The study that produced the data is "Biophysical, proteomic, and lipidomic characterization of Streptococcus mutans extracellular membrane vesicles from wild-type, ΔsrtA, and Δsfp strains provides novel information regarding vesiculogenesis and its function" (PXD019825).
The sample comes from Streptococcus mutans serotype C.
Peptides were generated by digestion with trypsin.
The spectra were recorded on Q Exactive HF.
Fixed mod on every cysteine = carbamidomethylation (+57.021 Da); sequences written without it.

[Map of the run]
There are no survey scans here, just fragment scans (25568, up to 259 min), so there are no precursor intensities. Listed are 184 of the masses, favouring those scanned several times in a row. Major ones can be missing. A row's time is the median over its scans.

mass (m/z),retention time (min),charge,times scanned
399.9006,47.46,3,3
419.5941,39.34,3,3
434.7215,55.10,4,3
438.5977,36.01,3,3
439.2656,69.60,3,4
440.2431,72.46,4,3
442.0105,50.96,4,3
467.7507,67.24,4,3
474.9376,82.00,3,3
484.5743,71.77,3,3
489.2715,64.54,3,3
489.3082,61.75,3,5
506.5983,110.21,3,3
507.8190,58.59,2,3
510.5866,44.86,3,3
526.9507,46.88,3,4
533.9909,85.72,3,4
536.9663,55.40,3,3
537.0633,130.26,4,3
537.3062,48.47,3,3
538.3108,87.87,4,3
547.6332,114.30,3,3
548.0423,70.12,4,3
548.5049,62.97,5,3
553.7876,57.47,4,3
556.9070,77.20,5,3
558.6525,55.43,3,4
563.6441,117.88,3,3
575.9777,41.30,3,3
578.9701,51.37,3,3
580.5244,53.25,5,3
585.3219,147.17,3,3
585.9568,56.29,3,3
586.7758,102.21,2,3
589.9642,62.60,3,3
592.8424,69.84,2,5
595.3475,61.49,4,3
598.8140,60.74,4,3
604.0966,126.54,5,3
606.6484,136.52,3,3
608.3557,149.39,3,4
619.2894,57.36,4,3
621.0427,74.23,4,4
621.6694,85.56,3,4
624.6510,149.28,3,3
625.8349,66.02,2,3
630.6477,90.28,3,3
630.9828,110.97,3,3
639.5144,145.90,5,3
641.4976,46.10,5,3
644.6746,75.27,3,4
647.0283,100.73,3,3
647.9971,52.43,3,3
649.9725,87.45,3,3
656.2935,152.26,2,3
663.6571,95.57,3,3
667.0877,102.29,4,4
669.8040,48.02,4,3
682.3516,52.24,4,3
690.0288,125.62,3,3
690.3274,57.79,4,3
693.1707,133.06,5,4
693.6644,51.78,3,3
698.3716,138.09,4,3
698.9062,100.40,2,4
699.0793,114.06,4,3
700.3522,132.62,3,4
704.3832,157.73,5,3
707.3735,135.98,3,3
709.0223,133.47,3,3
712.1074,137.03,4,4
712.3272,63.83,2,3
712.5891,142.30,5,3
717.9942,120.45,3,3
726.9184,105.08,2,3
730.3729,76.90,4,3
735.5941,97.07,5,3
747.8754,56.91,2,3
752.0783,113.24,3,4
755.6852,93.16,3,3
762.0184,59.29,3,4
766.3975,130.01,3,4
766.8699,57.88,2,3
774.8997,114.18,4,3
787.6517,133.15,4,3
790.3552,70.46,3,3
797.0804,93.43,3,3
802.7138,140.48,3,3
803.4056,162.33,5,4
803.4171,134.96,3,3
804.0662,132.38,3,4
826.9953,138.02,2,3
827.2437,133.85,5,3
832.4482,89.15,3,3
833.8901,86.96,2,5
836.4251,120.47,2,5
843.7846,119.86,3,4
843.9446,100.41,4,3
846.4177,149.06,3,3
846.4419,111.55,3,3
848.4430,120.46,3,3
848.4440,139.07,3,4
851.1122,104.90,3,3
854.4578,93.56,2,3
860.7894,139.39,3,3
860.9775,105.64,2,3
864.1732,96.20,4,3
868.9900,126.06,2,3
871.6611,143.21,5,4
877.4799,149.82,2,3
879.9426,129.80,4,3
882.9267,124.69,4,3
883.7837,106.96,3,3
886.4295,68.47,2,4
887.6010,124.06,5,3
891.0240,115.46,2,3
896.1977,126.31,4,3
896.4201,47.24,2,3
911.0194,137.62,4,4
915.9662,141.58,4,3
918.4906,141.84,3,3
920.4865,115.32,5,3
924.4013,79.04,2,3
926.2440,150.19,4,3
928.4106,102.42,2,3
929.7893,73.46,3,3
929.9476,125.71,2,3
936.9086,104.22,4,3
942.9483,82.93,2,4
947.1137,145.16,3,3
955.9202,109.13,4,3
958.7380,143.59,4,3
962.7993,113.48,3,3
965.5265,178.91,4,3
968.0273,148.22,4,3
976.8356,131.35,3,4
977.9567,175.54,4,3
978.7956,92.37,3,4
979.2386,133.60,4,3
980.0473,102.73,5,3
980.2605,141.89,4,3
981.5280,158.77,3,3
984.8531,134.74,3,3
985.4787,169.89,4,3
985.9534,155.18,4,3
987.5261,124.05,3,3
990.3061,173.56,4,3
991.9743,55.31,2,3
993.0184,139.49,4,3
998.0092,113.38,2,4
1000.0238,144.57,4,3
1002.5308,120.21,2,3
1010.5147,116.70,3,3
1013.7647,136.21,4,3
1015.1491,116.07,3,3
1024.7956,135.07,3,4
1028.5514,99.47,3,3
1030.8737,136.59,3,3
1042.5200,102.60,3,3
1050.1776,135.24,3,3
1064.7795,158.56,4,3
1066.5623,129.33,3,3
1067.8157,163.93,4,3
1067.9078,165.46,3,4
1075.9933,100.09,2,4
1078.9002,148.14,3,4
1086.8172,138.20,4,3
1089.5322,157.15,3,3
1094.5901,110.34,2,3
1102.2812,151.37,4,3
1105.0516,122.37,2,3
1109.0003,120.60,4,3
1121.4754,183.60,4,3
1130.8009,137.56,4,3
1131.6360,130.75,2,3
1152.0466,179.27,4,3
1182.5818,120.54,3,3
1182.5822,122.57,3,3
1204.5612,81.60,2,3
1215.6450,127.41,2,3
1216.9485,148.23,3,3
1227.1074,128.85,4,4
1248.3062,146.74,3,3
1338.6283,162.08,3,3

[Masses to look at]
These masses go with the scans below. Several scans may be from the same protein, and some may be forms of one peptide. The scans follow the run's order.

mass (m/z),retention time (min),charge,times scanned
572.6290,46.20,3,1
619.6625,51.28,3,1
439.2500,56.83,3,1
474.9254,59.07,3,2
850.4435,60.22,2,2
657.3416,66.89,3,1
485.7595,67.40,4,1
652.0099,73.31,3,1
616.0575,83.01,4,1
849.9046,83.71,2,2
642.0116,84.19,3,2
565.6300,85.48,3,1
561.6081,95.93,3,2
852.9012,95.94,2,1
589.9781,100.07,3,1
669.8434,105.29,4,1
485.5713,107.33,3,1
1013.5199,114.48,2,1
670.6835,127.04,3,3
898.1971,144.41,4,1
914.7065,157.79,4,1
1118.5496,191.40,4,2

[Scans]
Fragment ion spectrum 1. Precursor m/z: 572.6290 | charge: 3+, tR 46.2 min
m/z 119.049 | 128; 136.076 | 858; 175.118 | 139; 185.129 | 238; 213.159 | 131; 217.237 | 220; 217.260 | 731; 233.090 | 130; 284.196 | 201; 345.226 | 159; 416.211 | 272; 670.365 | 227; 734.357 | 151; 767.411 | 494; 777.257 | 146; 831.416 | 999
Fragment annotation:
y8: 831.416
y8-CH4SO: 767.411
y8(2+): 416.211
b2: 185.129
y7-CH4SO: 670.365
b3: 284.196
y3: 345.226
y7: 734.357
y1: 175.118
int VL: 213.159
Proposed peptide: IAVLTSGGDAPGM(+15.99)NAAVR
Probability correct: 0.90

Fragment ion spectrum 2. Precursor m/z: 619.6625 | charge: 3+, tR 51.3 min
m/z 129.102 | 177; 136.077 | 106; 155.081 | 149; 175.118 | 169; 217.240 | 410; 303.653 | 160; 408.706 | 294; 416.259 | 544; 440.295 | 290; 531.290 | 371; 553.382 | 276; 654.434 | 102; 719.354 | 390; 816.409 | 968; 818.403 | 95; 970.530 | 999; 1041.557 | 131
Fragment annotation:
b10: 970.530
y8: 816.409
y4: 416.259
y7: 719.354
y5: 531.290
y8(2+): 408.706
b4: 440.295
b5: 553.382
y1: 175.118
int PG: 155.081
b11: 1041.557
b6: 654.434
Proposed peptide: RIAVLTSGGDAPGMN(+0.98)AAVR
Probability correct: 0.98

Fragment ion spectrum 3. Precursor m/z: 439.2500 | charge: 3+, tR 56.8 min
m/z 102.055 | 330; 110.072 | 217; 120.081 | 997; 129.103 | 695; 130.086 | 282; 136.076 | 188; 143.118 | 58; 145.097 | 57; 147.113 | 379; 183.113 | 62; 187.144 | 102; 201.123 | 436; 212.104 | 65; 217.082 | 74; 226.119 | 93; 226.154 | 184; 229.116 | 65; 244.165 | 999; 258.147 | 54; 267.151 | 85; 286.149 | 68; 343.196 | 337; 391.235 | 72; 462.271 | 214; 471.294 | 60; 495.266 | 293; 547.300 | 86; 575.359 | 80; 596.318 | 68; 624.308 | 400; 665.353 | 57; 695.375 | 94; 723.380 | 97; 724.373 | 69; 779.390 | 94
Fragment annotation:
y2: 244.165
Imm-F: 120.081
y1-H2O: 129.103
int EV-CO: 201.123
b5-H2O: 624.308
y1: 147.113
a1: 102.055
b4-H2O: 495.266
y1-NH3: 130.086
y4: 462.271
y2-H2O: 226.154
b6-H2O: 723.380
y5: 575.359
y3: 391.235
int RE: 286.149
int EV: 229.116
Proposed peptide: ENIREVIAFPK
Probability correct: 0.99

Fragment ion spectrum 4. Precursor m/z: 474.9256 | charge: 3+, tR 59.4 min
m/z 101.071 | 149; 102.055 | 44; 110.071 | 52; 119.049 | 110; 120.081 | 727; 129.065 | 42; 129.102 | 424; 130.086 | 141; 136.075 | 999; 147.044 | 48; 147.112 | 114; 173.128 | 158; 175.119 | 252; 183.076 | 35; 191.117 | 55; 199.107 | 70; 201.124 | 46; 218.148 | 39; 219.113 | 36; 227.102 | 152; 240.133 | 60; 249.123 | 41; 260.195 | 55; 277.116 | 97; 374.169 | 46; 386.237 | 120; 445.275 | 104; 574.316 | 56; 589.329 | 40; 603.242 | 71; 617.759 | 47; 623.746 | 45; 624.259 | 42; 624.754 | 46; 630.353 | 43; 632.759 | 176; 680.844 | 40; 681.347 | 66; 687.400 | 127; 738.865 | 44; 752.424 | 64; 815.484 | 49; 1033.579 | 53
Fragment annotation:
Imm-Y: 136.075
Imm-F: 120.081
y1-H2O: 129.102
int PE: 227.102
Imm-Q: 101.071
y1-NH3: 130.086
y6: 687.400
y1: 147.112
y4: 445.275
int EF: 277.116
int PE-CO: 199.107
y5: 574.316
y2: 260.195
int FA-CO: 191.117
int PEF: 374.169
Imm-E: 102.055
y11(2+): 630.353
int EF-CO: 249.123
int FA: 219.113
Proposed peptide: YPEFAKLEGQLK
Probability correct: 0.99

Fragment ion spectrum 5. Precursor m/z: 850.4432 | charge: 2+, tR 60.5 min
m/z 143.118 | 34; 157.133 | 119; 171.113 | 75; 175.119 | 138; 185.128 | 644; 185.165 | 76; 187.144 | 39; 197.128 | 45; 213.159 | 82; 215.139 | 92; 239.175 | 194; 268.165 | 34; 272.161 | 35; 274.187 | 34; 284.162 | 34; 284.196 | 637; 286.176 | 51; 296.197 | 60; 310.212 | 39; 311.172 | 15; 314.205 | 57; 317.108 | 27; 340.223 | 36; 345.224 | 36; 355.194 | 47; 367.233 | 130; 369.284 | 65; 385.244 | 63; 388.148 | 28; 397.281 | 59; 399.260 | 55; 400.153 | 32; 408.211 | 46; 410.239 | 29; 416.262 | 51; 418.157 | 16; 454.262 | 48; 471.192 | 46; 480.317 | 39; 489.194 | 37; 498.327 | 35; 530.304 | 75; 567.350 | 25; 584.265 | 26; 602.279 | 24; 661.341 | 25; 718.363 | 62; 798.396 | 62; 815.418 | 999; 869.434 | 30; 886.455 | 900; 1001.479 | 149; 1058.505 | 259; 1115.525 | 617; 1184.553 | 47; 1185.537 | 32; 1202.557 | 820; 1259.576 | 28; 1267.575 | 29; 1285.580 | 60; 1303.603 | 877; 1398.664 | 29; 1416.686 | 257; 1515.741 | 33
Relative to scan 1, this peptide measures about 15.99 Da lighter. Shared peaks include that scan's b2, b3, y1 and y3. Moved by the same mass: that scan's y7 to 718.363, y8 to 815.418.
Fragment annotation:
y8: 815.418
y9: 886.455
y14: 1303.603
y13: 1202.557
b2: 185.128
b3: 284.196
y12: 1115.525
y11: 1058.505
y15: 1416.686
y10: 1001.479
y1: 175.119
a2: 157.133
int LT: 215.139
int VL: 213.159
int VL-CO: 185.165
int AV: 171.113
y5: 530.304
a4: 369.284
int AVLT: 385.244
y7: 718.363
y8-NH3: 798.396
int VLT-H2O: 296.197
b4: 397.281
int VLT: 314.205
y4: 416.262
y13-H2O: 1184.553
int LT-H2O: 197.128
int LT-CO: 187.144
b5-H2O: 480.317
y3: 345.224
b5: 498.327
y2: 274.187
int AV-CO: 143.118
y13-NH3: 1185.537
y9-NH3: 869.434
int SGGD: 317.108
y6: 661.341
b6-H2O: 567.350
Proposed peptide: IAVLTSGGDAPGMNAAVR
Probability correct: 0.99

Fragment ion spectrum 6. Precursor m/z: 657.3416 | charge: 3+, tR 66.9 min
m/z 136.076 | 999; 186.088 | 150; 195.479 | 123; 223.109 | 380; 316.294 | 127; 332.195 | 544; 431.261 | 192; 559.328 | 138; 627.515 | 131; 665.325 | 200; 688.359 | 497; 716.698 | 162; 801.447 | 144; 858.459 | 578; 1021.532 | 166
Fragment annotation:
Imm-Y: 136.076
y8: 858.459
y3: 332.195
y6: 688.359
b5: 665.325
y4: 431.261
y9: 1021.532
int GQ: 186.088
y7: 801.447
y5: 559.328
Proposed peptide: M(+15.99)KELFIGNYGLEQVGQK
Probability correct: 0.99

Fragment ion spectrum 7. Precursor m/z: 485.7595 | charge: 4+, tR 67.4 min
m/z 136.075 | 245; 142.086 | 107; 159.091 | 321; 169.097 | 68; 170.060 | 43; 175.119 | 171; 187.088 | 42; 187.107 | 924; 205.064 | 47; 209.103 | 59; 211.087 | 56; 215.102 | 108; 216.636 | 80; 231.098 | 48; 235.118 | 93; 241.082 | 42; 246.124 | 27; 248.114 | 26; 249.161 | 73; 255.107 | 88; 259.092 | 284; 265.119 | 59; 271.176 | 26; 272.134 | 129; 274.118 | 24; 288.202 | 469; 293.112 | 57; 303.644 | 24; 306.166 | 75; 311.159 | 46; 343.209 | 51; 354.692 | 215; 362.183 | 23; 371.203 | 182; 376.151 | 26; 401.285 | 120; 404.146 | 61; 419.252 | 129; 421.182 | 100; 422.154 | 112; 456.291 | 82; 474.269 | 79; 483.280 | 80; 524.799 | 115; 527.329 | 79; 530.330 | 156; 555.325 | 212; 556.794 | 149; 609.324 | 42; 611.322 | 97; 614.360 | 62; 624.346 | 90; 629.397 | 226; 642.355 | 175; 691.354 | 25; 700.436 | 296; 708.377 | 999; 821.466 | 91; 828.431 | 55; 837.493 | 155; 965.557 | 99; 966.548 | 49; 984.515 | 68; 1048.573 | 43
Fragment annotation:
y2: 288.202
Imm-W: 159.091
y6: 700.436
y5: 629.397
b5: 555.325
b3: 371.203
b6: 642.355
y1: 175.119
y4: 530.330
y7: 837.493
y10(2+): 556.794
b2: 272.134
y7(2+): 419.252
y3: 401.285
y10-CH4SO(2+): 524.799
y9: 965.557
b6-H2O: 624.346
b2-NH3: 255.107
y9(2+): 483.280
y9-H2O(2+): 474.269
a5: 527.329
a6: 614.360
int AH: 209.103
b7: 828.431
a3: 343.209
int M(+15.99)G: 205.064
int SW-CO: 246.124
y2-NH3: 271.176
int SW: 274.118
Proposed peptide: DRVIASWM(+15.99)GAHAVELLR
Probability correct: 0.99

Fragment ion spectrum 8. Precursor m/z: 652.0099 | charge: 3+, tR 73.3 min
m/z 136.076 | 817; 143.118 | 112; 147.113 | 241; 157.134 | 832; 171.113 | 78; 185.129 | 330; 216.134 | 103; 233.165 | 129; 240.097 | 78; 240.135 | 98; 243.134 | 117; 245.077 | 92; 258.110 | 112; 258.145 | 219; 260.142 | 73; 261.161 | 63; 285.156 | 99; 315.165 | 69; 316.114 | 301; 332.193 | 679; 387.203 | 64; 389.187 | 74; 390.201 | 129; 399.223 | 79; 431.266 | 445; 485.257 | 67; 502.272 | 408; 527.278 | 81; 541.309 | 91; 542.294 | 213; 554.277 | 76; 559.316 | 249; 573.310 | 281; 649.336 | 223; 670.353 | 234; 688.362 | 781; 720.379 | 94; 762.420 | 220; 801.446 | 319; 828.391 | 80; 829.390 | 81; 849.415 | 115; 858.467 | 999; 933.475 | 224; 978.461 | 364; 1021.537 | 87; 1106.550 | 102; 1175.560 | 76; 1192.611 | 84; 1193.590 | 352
Compared with scan 6, this peptide measures about 16.00 Da lighter. Recurring here: that scan's y3, y4, y5, y6, y7, y8 and y9. Shifted by that mass: scan 6's b5 to 649.336.
Fragment annotation:
y8: 858.467
Imm-Y: 136.076
y6: 688.362
y3: 332.193
y4: 431.266
b4: 502.272
y7: 801.446
y5: 559.316
y1: 147.113
y6-H2O: 670.353
b8: 933.475
b5: 649.336
b6: 762.420
y2-NH3: 258.145
y5-NH3: 542.294
int LF-CO: 233.165
int ELF: 390.201
int EL: 243.134
int IG-CO: 143.118
int EQ: 258.110
y4(2+): 216.134
int IGN: 285.156
y9: 1021.537
y11: 1192.611
int EQ-H2O: 240.097
int IG: 171.113
y11-NH3: 1175.560
b3: 389.187
b2: 260.142
y3-NH3: 315.165
int LF: 261.161
Proposed peptide: MKELFIGNYGLEQVGQK
Probability correct: 0.99
Apparently also in the isolation window: AIIDEAFSKEEFAAAARN/3 at m/z 651.66, with b2 185.129, y6 573.310, y7 720.379, y8 849.415, y9 978.461, y11 1193.590

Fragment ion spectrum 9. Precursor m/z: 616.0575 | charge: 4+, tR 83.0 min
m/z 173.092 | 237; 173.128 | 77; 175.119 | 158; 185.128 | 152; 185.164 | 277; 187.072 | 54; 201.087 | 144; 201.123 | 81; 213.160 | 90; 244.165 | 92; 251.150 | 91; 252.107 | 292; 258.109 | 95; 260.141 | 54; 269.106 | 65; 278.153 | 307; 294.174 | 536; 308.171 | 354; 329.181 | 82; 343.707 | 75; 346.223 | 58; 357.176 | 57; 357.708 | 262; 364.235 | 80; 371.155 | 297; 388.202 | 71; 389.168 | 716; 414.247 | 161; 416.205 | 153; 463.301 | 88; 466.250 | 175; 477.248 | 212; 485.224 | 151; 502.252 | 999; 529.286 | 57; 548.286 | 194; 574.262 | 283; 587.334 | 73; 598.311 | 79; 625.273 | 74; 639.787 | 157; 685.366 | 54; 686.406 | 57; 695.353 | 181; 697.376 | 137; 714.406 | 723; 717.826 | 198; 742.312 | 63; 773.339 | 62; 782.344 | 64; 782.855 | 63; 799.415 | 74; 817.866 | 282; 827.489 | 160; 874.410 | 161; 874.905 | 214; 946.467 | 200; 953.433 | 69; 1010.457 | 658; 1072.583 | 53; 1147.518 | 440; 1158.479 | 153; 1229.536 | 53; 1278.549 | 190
Fragment annotation:
b4: 502.252
b6: 714.406
b3: 389.168
y9: 1010.457
y10: 1147.518
b5(2+): 308.171
y2: 278.153
b3-H2O: 371.155
b2: 252.107
y10(2+): 574.262
y15(2+): 817.866
int IV-CO: 185.164
b6(2+): 357.708
int AE-CO: 173.092
y16(2+)+i: 874.905
y4: 477.248
y13(2+): 717.826
y5: 548.286
y11: 1278.549
y6: 695.353
y16(2+): 874.410
b7(2+): 414.247
b7: 827.489
y11(2+): 639.787
int LA: 185.128
b4-NH3: 485.224
int AE: 201.087
b6-NH3: 697.376
int AEG: 258.109
int HL: 251.150
int IV: 213.160
int HLIV: 463.301
int HLI: 364.235
b5-NH3: 598.311
y3-H2O: 388.202
y8: 953.433
int MH: 269.106
y14(2+): 782.344
y14-H2O(2+): 773.339
a6: 686.406
int AEGV: 357.176
int EG: 187.072
y2-H2O: 260.141
Proposed peptide: NHHLIVLAEGVMHGEEFAAQMK
Probability correct: 0.99

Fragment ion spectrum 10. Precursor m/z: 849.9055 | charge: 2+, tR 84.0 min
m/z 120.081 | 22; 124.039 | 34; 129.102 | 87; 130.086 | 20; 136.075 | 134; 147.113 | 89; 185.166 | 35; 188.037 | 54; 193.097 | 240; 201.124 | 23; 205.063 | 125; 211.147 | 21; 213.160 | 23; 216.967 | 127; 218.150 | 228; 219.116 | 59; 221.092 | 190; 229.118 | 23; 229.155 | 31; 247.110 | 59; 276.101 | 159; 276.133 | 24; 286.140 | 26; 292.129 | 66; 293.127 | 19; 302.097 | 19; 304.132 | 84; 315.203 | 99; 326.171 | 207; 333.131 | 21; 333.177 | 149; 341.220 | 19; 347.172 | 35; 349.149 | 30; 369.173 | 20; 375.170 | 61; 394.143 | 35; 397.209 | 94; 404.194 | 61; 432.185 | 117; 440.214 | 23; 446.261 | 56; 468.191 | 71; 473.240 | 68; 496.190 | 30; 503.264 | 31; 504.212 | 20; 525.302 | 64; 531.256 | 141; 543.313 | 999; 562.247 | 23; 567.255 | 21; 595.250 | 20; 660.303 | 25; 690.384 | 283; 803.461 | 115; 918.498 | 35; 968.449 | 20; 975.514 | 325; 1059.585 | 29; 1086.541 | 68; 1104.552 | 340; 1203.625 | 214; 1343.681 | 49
Fragment annotation:
y5: 543.313
y10: 1104.552
y9: 975.514
y6: 690.384
a2: 193.097
y2: 218.150
y11: 1203.625
int PLD: 326.171
b2: 221.092
int AGM(+15.99): 276.101
y3: 333.177
b6-CH4SO: 531.256
Imm-Y: 136.075
int GM(+15.99): 205.063
b5-CH4SO: 432.185
y7: 803.461
int PLDA: 397.209
y1: 147.113
y1-H2O: 129.102
int GM(+15.99)V: 304.132
a5: 468.191
int DIFP: 473.240
y10-H2O: 1086.541
b3: 292.129
y5-H2O: 525.302
int AGM(+15.99)V: 375.170
int M(+15.99)V: 247.110
int M(+15.99)V-CO: 219.116
y4: 446.261
y13-CH4SO: 1343.681
y8: 918.498
b5: 496.190
b4: 349.149
int VEG: 286.140
b7-CH4SO: 660.303
y2-NH3: 201.124
int VE: 229.118
Imm-F: 120.081
a6: 567.255
y1-NH3: 130.086
b6: 595.250
int EGD: 302.097
Proposed peptide: GYAGM(+15.99)VEGDIFPLDAK
Probability correct: 0.99

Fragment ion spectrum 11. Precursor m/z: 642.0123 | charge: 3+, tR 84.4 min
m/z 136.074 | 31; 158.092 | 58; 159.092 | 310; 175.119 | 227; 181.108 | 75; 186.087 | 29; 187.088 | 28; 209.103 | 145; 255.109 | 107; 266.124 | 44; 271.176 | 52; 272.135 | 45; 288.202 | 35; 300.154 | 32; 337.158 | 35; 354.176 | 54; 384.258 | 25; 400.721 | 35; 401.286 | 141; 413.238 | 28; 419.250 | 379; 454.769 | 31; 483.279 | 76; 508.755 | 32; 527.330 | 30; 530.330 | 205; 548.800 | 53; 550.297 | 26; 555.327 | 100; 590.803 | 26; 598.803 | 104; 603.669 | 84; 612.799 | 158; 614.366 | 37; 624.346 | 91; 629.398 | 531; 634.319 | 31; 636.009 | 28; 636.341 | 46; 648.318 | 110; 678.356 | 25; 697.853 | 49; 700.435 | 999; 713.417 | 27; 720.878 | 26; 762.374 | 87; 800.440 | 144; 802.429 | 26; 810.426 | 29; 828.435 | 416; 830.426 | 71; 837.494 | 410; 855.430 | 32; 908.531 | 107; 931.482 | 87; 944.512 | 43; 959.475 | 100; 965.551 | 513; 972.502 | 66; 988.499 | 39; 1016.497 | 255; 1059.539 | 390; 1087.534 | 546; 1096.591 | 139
Compared with scan 7, the neutral mass is about 15.99 Da lighter. Shared peaks include that scan's y3, y4, y5, y6, y7, y7(2+), y9 and y9(2+). Shifted by that mass, divided by the ion's charge: scan 7's y10(2+) to 548.800.
Fragment annotation:
y6: 700.435
b10: 1087.534
y5: 629.398
y9: 965.551
b7: 828.435
y7: 837.494
a10: 1059.539
y7(2+): 419.250
Imm-W: 159.092
b9: 1016.497
y1: 175.119
y4: 530.330
b11(2+): 612.799
int AH: 209.103
a7: 800.440
y3: 401.286
y10: 1096.591
b12(2+): 648.318
b2-NH3: 255.109
y8: 908.531
b5: 555.327
b8: 959.475
b6-H2O: 624.346
a8: 931.482
b14(2+): 762.374
y16(3+): 603.669
y9(2+): 483.279
int AH-CO: 181.108
y1-NH3: 158.092
b3-NH3: 354.176
y10(2+): 548.800
y2-NH3: 271.176
b13(2+): 697.853
p-NH3(3+): 636.341
b2: 272.135
int GAH: 266.124
a9: 988.499
y2: 288.202
int AVE: 300.154
b9(2+): 508.755
y8(2+): 454.769
a5: 527.330
b7-H2O: 810.426
int AVEL: 413.238
p-H2O(3+): 636.009
y13(2+): 720.878
y3-NH3: 384.258
Proposed peptide: DRVIASWMGAHAVELLR
Probability correct: 0.99

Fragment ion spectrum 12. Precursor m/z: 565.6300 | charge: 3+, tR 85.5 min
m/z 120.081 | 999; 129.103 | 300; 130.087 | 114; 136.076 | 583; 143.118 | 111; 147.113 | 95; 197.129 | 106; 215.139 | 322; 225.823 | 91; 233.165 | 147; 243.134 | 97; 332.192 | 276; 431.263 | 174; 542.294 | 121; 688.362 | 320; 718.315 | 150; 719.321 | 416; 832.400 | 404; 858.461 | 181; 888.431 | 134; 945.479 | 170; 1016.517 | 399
Against scan 8, the neutral mass is about 259.14 Da lighter. Shared peaks include scan 8's y1, y3, y4, y6 and y8. Shifted by that mass: scan 8's b4 to 243.134 (b2 here).
Fragment annotation:
Imm-F: 120.081
Imm-Y: 136.076
a2: 215.139
y6: 688.362
y1-H2O: 129.103
y3: 332.192
y8: 858.461
y4: 431.263
b5-H2O: 542.294
y1-NH3: 130.087
b2: 243.134
y1: 147.113
Proposed peptide: ELFIGNYGLEQVGQK
Probability correct: 0.90

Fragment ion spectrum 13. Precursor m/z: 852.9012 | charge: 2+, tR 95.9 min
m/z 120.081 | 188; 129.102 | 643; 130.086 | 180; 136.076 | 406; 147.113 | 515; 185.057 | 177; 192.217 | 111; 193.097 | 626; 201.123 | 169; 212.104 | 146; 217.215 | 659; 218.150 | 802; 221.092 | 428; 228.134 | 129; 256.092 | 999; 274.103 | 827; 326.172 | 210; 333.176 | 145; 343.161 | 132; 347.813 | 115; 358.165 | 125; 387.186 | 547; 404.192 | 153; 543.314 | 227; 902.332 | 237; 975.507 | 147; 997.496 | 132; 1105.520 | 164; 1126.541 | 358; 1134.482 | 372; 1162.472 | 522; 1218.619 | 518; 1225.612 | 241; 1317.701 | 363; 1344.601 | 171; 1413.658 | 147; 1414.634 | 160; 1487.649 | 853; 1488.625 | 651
Relative to scan 10, this peptide measures about 5.99 Da heavier. The peaks in common include scan 10's b2, y1, y2, y3, y5 and y9.
Fragment annotation:
b14: 1487.649
y2: 218.150
y1-H2O: 129.102
a2: 193.097
y1: 147.113
b2: 221.092
Imm-Y: 136.076
y10: 1126.541
y11: 1225.612
b9: 902.332
y5: 543.314
int PLD: 326.172
Imm-F: 120.081
y1-NH3: 130.086
y2-NH3: 201.123
y13: 1413.658
y9: 975.507
y3: 333.176
Proposed peptide: GYAGMVEGDIFPLDAK, carrying a sodium ion in place of a proton (+21.982 Da) at an undetermined site
Probability correct: 0.90

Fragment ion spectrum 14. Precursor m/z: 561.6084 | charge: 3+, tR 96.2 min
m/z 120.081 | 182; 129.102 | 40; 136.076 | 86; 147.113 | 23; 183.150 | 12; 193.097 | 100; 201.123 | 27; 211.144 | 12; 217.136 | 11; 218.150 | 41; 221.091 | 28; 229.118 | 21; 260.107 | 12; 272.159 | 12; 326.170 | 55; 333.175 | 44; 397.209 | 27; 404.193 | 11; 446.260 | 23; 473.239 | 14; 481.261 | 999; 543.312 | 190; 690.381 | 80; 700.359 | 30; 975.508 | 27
Compared with scan 10, the neutral mass is about 15.99 Da lighter. Recurring here: scan 10's b2, y1, y2, y3, y4, y5, y6 and y9.
Fragment annotation:
y5: 543.312
Imm-F: 120.081
a2: 193.097
Imm-Y: 136.076
y6: 690.381
int PLD: 326.170
y3: 333.175
y2: 218.150
y1-H2O: 129.102
b2: 221.091
y2-NH3: 201.123
int PLDA: 397.209
y9: 975.508
y1: 147.113
y4: 446.260
int VE: 229.118
int DIFP: 473.239
int PL: 211.144
int AGM: 260.107
y5(2+): 272.159
int PL-CO: 183.150
Proposed peptide: GYAGMVEGDIFPLDAK
Probability correct: 0.99

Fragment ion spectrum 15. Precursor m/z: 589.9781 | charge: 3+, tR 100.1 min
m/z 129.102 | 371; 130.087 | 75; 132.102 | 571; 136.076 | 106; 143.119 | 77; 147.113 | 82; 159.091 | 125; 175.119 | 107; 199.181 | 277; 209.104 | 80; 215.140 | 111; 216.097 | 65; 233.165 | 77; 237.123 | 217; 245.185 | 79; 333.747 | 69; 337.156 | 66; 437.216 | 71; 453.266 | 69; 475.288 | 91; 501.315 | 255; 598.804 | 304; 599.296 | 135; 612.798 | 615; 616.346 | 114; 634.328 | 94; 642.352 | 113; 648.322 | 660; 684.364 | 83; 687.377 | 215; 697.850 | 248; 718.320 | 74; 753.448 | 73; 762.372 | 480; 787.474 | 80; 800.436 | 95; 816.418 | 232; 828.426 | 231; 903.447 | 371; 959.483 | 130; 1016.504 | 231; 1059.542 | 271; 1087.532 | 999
Against scan 11, the neutral mass is about 156.10 Da lighter. The peaks in common include that scan's b7, b8, b9, b10, b11(2+), b12(2+), b13(2+) and b14(2+). Moved by the same mass: that scan's y2 to 132.102 (y1 here), y3 to 245.185 (y2 here).
Fragment annotation:
b10: 1087.532
b12(2+): 648.322
b11(2+): 612.798
y1: 132.102
b14(2+): 762.372
a10: 1059.542
b13(2+): 697.850
b7: 828.426
b9: 1016.504
b8: 959.483
Imm-W: 159.091
b6: 642.352
a7: 800.436
int AH: 209.104
y2: 245.185
int HAVE: 437.216
Proposed peptide: DRVIASWMGAHAVELL
Probability correct: 0.99

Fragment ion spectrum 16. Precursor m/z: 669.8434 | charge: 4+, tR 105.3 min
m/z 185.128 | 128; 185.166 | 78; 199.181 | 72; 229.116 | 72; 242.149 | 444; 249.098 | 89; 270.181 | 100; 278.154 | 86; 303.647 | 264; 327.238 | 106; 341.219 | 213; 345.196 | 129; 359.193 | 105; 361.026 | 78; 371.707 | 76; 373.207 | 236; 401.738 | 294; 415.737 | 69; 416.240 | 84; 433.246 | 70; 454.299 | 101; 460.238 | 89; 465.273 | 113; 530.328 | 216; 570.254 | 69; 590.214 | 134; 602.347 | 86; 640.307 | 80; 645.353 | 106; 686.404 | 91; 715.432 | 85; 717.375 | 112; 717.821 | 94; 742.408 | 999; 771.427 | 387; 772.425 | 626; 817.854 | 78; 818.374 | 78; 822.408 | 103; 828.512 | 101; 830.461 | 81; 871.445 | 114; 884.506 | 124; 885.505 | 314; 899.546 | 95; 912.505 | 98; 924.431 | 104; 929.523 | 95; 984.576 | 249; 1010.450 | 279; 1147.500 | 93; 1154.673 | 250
Relative to scan 9, the neutral mass is about 215.14 Da heavier. Shared peaks include scan 9's y2, y9, y10, y13(2+) and y15(2+). Moved by the same mass, divided by the ion's charge: scan 9's b5(2+) to 415.737 (b7(2+) here), b6(2+) to 465.273 (b8(2+) here).
Fragment annotation:
y9: 1010.450
b8(2+): 465.273
b6: 717.375
b6(2+): 359.193
b8-NH3: 912.505
b8: 929.523
y13(2+): 717.821
y10: 1147.500
y2: 278.154
b7: 830.461
y15(2+): 817.854
b7(2+): 415.737
Proposed peptide: SKNHHLIVLAEGVMHGEEFAAQMK
Probability correct: 0.90

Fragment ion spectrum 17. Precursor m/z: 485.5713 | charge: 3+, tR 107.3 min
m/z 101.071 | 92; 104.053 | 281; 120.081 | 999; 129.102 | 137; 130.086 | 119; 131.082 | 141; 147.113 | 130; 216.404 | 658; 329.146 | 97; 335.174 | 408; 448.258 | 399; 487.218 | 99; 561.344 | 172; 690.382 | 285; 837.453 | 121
Fragment annotation:
Imm-F: 120.081
y3: 335.174
y4: 448.258
y6: 690.382
Imm-M: 104.053
y5: 561.344
a2: 131.082
y1-H2O: 129.102
y1: 147.113
y7: 837.453
y1-NH3: 130.086
b5: 487.218
int AQE: 329.146
Imm-Q: 101.071
Proposed peptide: SAQEAMFELLGMK
Probability correct: 0.99

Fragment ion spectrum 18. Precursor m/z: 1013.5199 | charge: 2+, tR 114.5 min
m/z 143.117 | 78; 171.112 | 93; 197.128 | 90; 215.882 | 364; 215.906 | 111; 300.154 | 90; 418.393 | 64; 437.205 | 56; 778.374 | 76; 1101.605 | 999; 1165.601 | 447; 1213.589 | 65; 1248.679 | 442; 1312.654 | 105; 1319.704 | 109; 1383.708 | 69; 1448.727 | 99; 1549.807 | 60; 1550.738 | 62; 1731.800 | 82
Fragment annotation:
y10-CH4SO: 1101.605
y10: 1165.601
y12-CH4SO: 1319.704
y11: 1312.654
b2: 171.112
b3: 300.154
a2: 143.117
y12: 1383.708
Proposed peptide: GIELTEAFPIISYAQAM(+15.99)R
Probability correct: 0.90

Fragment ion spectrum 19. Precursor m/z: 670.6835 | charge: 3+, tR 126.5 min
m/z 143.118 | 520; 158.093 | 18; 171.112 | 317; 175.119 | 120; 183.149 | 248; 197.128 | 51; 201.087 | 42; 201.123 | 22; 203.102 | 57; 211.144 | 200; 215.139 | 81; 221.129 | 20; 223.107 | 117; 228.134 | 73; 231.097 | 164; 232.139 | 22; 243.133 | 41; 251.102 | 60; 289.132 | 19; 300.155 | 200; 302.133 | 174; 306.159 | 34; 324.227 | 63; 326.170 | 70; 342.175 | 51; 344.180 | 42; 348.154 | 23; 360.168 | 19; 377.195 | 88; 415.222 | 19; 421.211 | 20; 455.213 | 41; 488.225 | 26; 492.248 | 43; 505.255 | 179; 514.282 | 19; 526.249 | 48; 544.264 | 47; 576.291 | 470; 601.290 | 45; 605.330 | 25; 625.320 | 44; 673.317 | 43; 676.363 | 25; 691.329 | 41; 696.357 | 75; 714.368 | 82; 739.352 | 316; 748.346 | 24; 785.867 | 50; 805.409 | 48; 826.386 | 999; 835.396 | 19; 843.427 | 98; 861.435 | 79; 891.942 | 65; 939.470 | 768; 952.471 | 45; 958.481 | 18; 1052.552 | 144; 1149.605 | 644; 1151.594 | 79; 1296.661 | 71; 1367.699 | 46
Compared with scan 18, the neutral mass is about 16.00 Da lighter. Recurring here: that scan's b2 and b3. Moved by the same mass: that scan's y10 to 1149.605.
Fragment annotation:
y7: 826.386
y8: 939.470
y10: 1149.605
a2: 143.118
y5: 576.291
b2: 171.112
y6: 739.352
int PI-CO: 183.149
int PI: 211.144
b3: 300.155
y4: 505.255
int TEA: 302.133
int TE: 231.097
y9: 1052.552
y1: 175.119
int SY-CO: 223.107
b8-H2O: 843.427
y3: 377.195
b7: 714.368
int LT: 215.139
b8: 861.435
b7-H2O: 696.357
int ELT-H2O: 326.170
int PII: 324.227
int SY: 251.102
int TE-CO: 203.102
int LT-H2O: 197.128
b6-H2O: 625.320
int EA: 201.087
int ELT: 344.180
int IE: 243.133
y2: 306.159
y4-NH3: 488.225
int EAF: 348.154
int IS: 201.123
y2-NH3: 289.132
y3-NH3: 360.168
b5: 514.282
y1-NH3: 158.093
b9: 958.481
Proposed peptide: GIELTEAFPIISYAQAMR
Probability correct: 0.99

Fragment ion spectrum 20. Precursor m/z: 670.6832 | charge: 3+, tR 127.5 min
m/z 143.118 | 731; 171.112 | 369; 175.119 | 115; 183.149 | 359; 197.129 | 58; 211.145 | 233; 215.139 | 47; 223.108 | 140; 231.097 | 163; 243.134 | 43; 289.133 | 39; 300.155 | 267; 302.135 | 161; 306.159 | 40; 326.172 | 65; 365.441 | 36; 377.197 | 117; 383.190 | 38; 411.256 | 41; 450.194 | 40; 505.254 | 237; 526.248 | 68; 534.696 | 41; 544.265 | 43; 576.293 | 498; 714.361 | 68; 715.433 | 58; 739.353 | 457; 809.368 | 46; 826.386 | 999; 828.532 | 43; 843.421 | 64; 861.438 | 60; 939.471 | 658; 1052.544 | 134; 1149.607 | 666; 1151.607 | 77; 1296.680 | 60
The same precursor as scan 19. Recurring here: scan 19's y3, y4, y5, y6, y7, y8, y9 and y10.
Fragment annotation:
y7: 826.386
a2: 143.118
y10: 1149.607
y8: 939.471
y5: 576.293
y6: 739.353
b2: 171.112
int PI-CO: 183.149
b3: 300.155
y4: 505.254
int PI: 211.145
int TE: 231.097
int TEA: 302.135
y9: 1052.544
y3: 377.197
y1: 175.119
b7: 714.361
b8-H2O: 843.421
y11: 1296.680
b8: 861.438
int LT-H2O: 197.129
int LT: 215.139
y7-NH3: 809.368
int IE: 243.134
y2: 306.159
y2-NH3: 289.133
Proposed peptide: GIELTEAFPIISYAQAMR
Probability correct: 0.99

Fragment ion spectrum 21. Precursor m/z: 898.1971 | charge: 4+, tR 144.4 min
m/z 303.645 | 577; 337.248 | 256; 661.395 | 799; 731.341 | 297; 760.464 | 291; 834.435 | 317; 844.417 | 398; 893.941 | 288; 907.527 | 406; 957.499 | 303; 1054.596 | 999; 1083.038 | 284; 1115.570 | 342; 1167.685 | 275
Fragment annotation:
y9: 1054.596
y6: 661.395
y8: 907.527
y7: 760.464
p-NH3(4+): 893.941
y10: 1167.685
Proposed peptide: STFKDHNTELLELFEAEDGDMIFFVTGSLKR
Probability correct: 0.60

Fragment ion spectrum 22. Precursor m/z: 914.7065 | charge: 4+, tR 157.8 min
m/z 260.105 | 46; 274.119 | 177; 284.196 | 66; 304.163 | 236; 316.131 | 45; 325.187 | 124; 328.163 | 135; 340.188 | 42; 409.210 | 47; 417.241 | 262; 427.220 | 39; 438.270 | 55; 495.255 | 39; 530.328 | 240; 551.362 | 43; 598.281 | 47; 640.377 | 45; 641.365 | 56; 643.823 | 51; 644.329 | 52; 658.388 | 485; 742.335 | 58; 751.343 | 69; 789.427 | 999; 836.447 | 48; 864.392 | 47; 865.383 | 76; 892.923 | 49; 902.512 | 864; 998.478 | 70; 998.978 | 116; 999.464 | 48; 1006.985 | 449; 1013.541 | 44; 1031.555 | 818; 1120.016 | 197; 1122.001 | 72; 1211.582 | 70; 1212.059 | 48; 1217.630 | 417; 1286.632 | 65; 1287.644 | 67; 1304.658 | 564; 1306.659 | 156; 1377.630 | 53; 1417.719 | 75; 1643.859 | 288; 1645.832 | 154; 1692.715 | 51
Fragment annotation: no ion series assigned
Proposed peptide: not identified

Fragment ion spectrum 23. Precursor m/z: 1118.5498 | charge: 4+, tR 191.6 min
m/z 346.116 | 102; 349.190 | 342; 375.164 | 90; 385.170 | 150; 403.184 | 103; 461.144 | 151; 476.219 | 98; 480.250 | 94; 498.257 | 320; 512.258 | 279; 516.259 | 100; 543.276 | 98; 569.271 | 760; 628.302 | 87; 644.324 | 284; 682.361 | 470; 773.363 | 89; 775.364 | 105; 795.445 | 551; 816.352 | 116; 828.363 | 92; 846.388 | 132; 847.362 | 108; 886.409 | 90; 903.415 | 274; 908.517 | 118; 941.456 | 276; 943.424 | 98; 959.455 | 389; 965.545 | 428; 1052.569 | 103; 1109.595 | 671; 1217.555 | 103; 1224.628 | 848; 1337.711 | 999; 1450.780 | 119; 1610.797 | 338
Fragment annotation: no ion series assigned
Proposed peptide: unknown

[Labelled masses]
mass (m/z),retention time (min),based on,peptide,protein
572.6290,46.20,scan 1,IAVLTSGGDAPGM(+15.99)NAAVR,pfkA
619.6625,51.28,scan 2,RIAVLTSGGDAPGMN(+0.98)AAVR,pfkA
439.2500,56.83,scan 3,ENIREVIAFPK,a variant or close relative of aspS1
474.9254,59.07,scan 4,YPEFAKLEGQLK,pfkA
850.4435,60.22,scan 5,IAVLTSGGDAPGMNAAVR,pfkA
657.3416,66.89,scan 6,M(+15.99)KELFIGNYGLEQVGQK,aspS1
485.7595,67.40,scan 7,DRVIASWM(+15.99)GAHAVELLR,pfkA
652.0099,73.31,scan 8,MKELFIGNYGLEQVGQK,aspS1
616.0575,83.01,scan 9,NHHLIVLAEGVMHGEEFAAQMK,pfkA
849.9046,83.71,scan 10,GYAGM(+15.99)VEGDIFPLDAK,pfkA
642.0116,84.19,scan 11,DRVIASWMGAHAVELLR,pfkA
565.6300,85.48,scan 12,ELFIGNYGLEQVGQK,aspS1
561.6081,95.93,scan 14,GYAGMVEGDIFPLDAK,pfkA
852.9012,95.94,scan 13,GYAGMVEGDIFPLDAK with a sodium ion in place of a proton (+21.982 Da) (unlocalised),pfkA
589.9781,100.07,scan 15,DRVIASWMGAHAVELL,pfkA
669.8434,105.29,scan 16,SKNHHLIVLAEGVMHGEEFAAQMK,pfkA
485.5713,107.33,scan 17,SAQEAMFELLGMK,aspS1
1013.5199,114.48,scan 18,GIELTEAFPIISYAQAM(+15.99)R,aspS1
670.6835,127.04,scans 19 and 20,GIELTEAFPIISYAQAMR,aspS1
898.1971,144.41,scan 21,STFKDHNTELLELFEAEDGDMIFFVTGSLKR (uncertain),"aspS1, if the peptide is right"
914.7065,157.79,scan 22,unknown,-
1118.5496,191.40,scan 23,unknown,-

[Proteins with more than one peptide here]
- Scans 1, 2, 4, 5, 7, 9, 10, 11, 13, 14, 15 and 16: 8 peptides of ATP-dependent 6-phosphofructokinase (pfkA, Q8DTX6). These scans cover residues 3-21, 40-55, 73-84, 213-236 and 262-278 of its 337 residues.
- Scans 3, 6, 8, 12, 17, 18, 19 and 20: 5 peptides of Aspartate--tRNA(Asp/Asn) ligase (aspS1, Q8DSG3) or of its close relatives. Scan 21 may belong here too.